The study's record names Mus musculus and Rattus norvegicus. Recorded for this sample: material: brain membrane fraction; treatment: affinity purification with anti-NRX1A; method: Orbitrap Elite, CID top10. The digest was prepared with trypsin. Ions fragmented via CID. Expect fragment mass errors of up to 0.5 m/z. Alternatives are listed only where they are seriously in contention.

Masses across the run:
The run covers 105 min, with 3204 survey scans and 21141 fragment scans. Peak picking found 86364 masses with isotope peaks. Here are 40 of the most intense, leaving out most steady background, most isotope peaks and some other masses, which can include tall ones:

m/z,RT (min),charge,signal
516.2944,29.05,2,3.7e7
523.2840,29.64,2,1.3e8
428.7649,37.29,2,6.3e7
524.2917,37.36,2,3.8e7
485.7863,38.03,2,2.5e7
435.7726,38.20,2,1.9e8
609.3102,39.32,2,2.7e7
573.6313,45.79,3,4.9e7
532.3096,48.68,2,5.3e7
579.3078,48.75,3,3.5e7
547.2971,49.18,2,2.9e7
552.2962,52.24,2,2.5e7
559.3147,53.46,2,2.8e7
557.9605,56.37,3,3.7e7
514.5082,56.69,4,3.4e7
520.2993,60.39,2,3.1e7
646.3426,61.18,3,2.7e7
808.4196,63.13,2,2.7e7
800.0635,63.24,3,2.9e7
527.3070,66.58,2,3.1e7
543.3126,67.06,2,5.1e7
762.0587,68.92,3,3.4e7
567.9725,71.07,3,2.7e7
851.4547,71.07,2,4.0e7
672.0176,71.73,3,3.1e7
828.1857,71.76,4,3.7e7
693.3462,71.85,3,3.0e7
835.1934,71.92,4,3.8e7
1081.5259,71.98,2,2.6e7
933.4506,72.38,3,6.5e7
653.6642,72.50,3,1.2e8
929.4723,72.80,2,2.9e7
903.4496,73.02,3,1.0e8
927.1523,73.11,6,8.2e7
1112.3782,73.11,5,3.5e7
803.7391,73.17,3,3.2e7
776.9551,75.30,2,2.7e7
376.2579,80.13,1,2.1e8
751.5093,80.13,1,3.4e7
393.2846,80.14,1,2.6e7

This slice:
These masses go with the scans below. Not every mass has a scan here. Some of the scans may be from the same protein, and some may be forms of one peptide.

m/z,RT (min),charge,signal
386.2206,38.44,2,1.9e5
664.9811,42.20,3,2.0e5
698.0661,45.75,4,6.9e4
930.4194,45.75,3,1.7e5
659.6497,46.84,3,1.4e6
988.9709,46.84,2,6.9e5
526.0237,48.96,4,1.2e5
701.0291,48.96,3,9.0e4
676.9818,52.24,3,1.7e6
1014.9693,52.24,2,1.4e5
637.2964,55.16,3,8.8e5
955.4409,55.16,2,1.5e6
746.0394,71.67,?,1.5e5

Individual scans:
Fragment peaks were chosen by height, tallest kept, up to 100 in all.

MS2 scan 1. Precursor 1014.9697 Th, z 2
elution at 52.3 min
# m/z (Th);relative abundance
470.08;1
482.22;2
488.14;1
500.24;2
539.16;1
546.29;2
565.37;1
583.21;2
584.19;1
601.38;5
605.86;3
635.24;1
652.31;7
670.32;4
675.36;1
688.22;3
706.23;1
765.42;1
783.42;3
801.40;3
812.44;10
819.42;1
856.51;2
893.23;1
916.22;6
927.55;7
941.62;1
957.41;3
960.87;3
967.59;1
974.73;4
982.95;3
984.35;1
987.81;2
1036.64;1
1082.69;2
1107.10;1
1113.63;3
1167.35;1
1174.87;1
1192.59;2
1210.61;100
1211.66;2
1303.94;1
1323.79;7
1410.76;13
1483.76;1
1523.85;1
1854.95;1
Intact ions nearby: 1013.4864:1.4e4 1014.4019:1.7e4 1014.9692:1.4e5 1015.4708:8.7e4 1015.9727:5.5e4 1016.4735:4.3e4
Ions assigned: y6 812.44, y7 927.55, y9 1113.63, y10 1210.61, y10++ 605.86, y11 1323.79, y12 1410.76, y17++ 957.41, b14 1483.76, y10-H2O 1192.59, b6-H2O 601.38, b7-H2O 688.22, b8-H2O 801.40, y10 M+1 1211.66
Proposed sequence: DSDTSISIPSVDHEELER (0.99)
Source protein: Potassium voltage-gated channel, subfamily Q, member 2 (Kcnq2, B7ZBW2)

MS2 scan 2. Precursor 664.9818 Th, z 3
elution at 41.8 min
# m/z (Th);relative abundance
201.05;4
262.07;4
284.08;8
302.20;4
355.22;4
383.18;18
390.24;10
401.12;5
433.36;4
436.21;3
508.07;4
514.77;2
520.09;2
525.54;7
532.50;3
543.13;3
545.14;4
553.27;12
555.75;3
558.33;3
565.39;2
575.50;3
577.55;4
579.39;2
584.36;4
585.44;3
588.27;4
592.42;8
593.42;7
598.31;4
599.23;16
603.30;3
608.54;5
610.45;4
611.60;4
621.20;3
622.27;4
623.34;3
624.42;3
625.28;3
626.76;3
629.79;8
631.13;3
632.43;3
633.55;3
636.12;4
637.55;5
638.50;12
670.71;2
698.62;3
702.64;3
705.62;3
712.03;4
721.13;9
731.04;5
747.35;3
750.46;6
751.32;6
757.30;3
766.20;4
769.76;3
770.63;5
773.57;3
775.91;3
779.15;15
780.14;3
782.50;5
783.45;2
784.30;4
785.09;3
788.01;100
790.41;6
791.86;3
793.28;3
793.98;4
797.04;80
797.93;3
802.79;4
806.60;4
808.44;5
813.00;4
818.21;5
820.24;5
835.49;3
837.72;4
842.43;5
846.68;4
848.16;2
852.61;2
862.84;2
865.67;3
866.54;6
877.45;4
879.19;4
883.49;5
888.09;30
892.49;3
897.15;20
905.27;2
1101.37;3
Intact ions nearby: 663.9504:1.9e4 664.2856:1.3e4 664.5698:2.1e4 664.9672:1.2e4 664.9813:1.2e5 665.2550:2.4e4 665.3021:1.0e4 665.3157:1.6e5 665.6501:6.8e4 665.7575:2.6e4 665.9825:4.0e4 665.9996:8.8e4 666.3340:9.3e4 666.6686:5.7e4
Ions assigned: y4 390.24, y5 553.27, y7 782.50, y8 883.49, y14++ 797.04, y16++ 897.15, b3 302.20, b7 808.44, b13++ 721.13, y14-H2O++ 788.01, y16-H2O++ 888.09, b4-H2O 383.18, y7 M+1 783.45
Proposed sequence: TVTVPM[+15.9949]YSSQTQTYGASR (0.99)
Source protein: Potassium voltage-gated channel, subfamily Q, member 2 (Kcnq2, B7ZBW2)

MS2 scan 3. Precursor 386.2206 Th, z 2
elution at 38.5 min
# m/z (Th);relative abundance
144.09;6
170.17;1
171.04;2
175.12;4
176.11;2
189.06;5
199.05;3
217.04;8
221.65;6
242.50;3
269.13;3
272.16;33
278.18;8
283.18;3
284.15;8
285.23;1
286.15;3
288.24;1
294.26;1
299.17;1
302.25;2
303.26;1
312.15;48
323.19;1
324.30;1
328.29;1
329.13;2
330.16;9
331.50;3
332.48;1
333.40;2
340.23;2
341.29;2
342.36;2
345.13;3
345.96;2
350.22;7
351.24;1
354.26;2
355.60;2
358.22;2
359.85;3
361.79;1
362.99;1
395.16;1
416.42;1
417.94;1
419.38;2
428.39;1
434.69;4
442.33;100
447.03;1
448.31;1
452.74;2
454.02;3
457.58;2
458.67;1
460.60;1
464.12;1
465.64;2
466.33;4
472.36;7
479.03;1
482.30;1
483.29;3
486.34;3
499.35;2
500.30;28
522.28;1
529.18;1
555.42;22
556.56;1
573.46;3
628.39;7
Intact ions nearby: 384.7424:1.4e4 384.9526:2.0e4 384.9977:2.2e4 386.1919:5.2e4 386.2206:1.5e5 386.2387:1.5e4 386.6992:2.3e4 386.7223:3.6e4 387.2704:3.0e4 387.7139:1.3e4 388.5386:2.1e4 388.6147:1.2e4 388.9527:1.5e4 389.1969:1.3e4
Ions assigned: y1 175.12, y3 345.13, y4 442.33, y4++ 221.65, y5 555.42, b2 217.04, b3 330.16, b2-H2O 199.05, b3-H2O 312.15, a2 189.06, y5 M+1 556.56
Proposed sequence: DTLPGLR (0.90); alternatively RDGIIPT (0.05)

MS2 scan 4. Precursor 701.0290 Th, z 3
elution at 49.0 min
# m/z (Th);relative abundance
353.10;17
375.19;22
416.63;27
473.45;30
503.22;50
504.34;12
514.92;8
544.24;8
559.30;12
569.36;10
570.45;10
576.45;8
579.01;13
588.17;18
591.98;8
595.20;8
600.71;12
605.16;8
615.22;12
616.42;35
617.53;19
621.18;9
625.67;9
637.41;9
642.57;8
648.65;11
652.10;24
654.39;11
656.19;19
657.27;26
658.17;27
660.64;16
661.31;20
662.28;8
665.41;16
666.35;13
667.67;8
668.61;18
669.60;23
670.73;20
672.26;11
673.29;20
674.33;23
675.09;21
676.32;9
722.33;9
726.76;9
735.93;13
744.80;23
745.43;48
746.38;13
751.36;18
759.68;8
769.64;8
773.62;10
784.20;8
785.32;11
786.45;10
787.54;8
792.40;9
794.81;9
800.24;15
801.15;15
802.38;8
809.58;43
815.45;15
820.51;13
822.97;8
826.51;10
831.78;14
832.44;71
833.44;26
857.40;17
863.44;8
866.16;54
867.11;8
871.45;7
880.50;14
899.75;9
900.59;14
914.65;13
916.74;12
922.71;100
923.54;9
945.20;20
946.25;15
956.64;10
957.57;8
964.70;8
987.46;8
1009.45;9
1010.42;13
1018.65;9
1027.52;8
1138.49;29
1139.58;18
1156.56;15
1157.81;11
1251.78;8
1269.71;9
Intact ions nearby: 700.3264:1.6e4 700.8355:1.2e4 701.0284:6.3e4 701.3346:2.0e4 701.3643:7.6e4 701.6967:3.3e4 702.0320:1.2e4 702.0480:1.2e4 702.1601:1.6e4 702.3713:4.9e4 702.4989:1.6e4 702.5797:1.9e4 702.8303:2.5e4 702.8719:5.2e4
Ions assigned: y3 375.19, y4 503.22, y5 616.42, y6 745.43, y7 832.44, y8++ 473.45, y12++ 744.80, y13++ 809.58, y14++ 866.16, y15++ 922.71, b8 1027.52, b9 1156.56, b9++ 579.01, b10 1269.71, b14+++ 576.45, b15++ 899.75, y7-NH3 815.45, b6-H2O 751.36, y4 M+1 504.34, y6 M+1 746.38, y7 M+1 833.44
Proposed sequence: EQLLEREEEISELKAER (0.99)
Source protein: Liprin-alpha 4 (Ppfia4, B8QI36)

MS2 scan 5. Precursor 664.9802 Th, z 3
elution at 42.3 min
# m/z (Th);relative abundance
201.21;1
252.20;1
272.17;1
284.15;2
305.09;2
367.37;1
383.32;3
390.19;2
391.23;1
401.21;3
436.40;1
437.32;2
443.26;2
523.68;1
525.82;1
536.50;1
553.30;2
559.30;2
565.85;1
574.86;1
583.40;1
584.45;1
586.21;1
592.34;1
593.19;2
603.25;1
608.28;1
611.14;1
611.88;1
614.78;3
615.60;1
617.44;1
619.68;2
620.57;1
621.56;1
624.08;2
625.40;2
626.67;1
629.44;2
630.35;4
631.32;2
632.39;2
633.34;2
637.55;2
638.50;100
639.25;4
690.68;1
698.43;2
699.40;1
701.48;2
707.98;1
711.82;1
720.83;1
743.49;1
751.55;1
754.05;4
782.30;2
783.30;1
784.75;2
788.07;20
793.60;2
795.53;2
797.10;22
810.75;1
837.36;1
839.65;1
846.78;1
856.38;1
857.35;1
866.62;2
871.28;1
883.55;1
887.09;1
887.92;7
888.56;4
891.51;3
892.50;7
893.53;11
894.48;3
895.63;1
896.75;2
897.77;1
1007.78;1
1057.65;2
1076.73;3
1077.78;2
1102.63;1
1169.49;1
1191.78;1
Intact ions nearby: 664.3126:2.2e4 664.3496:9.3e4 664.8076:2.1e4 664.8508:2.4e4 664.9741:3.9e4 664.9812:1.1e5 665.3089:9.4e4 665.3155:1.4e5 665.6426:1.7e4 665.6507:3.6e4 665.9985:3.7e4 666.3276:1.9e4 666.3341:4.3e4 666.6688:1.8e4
The same precursor as scan 2. Shared peaks include scan 2's y4, y5, y7 and y14++.
Ions assigned: y4 390.19, y5 553.30, y7 782.30, y14++ 797.10, b4 401.21, y14-H2O++ 788.07, y16-H2O++ 887.92, y7 M+1 783.30
Proposed sequence: TVTVPM[+15.9949]YSSQTQTYGASR (0.98)
Source protein: Potassium voltage-gated channel, subfamily Q, member 2 (Kcnq2, B7ZBW2)

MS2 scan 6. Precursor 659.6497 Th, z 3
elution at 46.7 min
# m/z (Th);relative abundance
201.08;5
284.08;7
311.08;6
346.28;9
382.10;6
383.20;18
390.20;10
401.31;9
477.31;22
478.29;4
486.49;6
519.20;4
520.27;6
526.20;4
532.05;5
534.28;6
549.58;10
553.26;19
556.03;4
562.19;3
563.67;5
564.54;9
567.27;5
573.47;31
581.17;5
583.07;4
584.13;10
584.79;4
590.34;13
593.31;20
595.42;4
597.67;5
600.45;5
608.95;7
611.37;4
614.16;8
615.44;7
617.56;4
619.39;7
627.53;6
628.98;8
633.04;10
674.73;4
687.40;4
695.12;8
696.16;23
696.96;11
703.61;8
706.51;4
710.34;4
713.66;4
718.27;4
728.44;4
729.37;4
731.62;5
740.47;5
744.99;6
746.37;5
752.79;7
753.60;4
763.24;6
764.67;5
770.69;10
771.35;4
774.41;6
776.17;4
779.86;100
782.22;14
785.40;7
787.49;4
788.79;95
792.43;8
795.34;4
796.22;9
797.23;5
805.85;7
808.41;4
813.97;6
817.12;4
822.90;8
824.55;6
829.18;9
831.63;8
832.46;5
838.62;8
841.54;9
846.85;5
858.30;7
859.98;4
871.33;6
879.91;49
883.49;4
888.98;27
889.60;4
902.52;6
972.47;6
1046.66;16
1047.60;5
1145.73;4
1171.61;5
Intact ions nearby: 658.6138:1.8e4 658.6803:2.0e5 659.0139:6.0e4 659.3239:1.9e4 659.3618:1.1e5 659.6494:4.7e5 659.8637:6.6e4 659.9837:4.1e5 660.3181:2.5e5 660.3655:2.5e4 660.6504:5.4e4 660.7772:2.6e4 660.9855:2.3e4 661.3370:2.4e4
Against scan 5, the neutral mass is about 15.99 Da lighter. The peaks in common include scan 5's b4, y4, y5 and y7. Shifted by that mass, divided by the ion's charge: that scan's y14++ to 788.79.
Ions assigned: y4 390.20, y5 553.26, y7 782.22, y8 883.49, y10++ 549.58, y11++ 593.31, y14++ 788.79, y16++ 888.98, b2 201.08, b4 401.31, b7 792.43, y14-H2O++ 779.86, y16-H2O++ 879.91, b4-H2O 383.20, b7-H2O 774.41
Proposed sequence: TVTVPMYSSQTQTYGASR (0.99)
Source protein: Potassium voltage-gated channel, subfamily Q, member 2 (Kcnq2, B7ZBW2)

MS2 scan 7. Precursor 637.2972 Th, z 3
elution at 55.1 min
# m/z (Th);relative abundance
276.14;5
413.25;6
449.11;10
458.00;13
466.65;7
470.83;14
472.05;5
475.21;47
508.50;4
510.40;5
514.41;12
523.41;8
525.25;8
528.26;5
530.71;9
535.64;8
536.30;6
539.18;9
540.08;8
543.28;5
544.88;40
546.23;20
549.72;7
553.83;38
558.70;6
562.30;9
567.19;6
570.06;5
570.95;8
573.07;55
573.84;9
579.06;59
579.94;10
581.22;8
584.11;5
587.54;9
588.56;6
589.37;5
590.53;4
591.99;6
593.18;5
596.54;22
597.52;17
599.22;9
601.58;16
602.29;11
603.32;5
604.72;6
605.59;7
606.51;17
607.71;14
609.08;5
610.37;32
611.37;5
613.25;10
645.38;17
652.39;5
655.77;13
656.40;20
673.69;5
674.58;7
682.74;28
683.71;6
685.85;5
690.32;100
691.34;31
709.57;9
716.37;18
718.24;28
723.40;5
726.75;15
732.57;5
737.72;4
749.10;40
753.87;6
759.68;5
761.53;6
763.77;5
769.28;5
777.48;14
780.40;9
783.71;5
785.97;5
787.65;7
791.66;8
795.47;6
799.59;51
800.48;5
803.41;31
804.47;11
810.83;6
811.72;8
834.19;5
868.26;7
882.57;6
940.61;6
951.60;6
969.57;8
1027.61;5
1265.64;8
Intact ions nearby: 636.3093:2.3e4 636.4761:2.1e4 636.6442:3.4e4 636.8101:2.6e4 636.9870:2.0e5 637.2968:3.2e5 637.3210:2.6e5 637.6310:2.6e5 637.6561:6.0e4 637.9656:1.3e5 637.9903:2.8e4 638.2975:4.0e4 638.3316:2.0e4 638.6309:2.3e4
Ions assigned: y4 475.21, y5 546.23, y6 645.38, y7 716.37, y11++ 599.22, y15++ 777.48, b5 543.28, b6 656.40, b10++ 562.30, b12 1265.64, b13++ 682.74, b14++ 718.24, y5-H2O 528.26, b5-H2O 525.25, b14-H2O++ 709.57
Proposed sequence: ENLDALGSC[+57.0215]YAAVAPC[+57.0215]AK (0.90)
Source protein: Potassium voltage-gated channel, subfamily Q, member 2 (Kcnq2, B7ZBW2)

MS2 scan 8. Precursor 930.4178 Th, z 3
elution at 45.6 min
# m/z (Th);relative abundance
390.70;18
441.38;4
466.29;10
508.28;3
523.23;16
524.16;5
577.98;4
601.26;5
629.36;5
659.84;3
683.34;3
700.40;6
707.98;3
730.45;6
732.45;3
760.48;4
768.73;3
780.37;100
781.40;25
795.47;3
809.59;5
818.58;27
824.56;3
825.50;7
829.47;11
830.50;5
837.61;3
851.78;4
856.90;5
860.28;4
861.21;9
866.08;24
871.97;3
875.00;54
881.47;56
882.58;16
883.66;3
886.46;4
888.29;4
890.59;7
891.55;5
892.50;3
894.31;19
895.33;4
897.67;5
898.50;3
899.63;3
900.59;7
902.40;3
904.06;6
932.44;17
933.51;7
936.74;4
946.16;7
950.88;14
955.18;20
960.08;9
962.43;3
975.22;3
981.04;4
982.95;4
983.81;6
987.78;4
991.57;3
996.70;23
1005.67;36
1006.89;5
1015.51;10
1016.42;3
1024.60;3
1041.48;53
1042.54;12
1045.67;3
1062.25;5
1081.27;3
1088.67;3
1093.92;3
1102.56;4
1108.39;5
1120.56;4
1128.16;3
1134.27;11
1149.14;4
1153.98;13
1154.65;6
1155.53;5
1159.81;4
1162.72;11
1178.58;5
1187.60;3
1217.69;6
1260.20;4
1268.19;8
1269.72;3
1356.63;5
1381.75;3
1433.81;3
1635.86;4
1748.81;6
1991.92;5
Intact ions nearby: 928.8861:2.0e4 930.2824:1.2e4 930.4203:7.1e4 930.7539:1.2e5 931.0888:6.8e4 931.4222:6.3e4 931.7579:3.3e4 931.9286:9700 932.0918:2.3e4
Ions assigned: y4 466.29, y5 523.23, y6 683.34, y7 780.37, y7++ 390.70, y8 881.47, y9 1041.48, y10 1154.65, y11 1269.72, y12 1356.63, y18++ 981.04, b5 629.36, b6 700.40, b7 829.47, b8 886.46, b9 1015.51, b9++ 508.28, b10 1102.56, b11 1217.69, b12++ 659.84, b13 1433.81, b15 1635.86, b15++ 818.58, b16 1748.81, b16++ 875.00, b17++ 955.18, b18++ 1005.67, b20++ 1134.27, b21++ 1162.72, b16-H2O++ 866.08, b18-H2O 1991.92, b18-H2O++ 996.70, b21-NH3++ or b21-H2O++ 1153.98, y5 M+1 524.16, y7 M+1 781.40, b7 M+1 830.50, y8 M+1 882.58, b9 M+1 1016.42, y9 M+1 1042.54, y10 M+1 1155.53
Proposed sequence: VRPYIAEGESDTDSDLC[+57.0215]TPC[+57.0215]GPPPR (0.99)
Source protein: Potassium voltage-gated channel, subfamily Q, member 2 (Kcnq2, B7ZBW2)

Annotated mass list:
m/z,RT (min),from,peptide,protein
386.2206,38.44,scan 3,DTLPGLR,-
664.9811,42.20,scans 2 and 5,TVTVPM[+15.9949]YSSQTQTYGASR,Kcnq2
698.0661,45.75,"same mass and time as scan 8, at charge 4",VRPYIAEGESDTDSDLC[+57.0215]TPC[+57.0215]GPPPR,Kcnq2
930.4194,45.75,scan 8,VRPYIAEGESDTDSDLC[+57.0215]TPC[+57.0215]GPPPR,Kcnq2
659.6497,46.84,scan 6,TVTVPMYSSQTQTYGASR,Kcnq2
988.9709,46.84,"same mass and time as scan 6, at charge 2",TVTVPMYSSQTQTYGASR,Kcnq2
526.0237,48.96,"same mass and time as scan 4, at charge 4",EQLLEREEEISELKAER,Ppfia4
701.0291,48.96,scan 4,EQLLEREEEISELKAER,Ppfia4
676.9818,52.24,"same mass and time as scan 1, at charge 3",DSDTSISIPSVDHEELER,Kcnq2
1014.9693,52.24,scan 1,DSDTSISIPSVDHEELER,Kcnq2
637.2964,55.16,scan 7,ENLDALGSC[+57.0215]YAAVAPC[+57.0215]AK,Kcnq2
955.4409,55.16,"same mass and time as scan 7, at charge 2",ENLDALGSC[+57.0215]YAAVAPC[+57.0215]AK,Kcnq2
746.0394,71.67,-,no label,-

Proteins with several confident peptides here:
- Scans 1, 2, 5, 6, 7 and 8: 4 peptides of Potassium voltage-gated channel, subfamily Q, member 2 (Kcnq2, B7ZBW2). These scans cover residues 366-383, 750-767 and 779-821 of its 839 residues.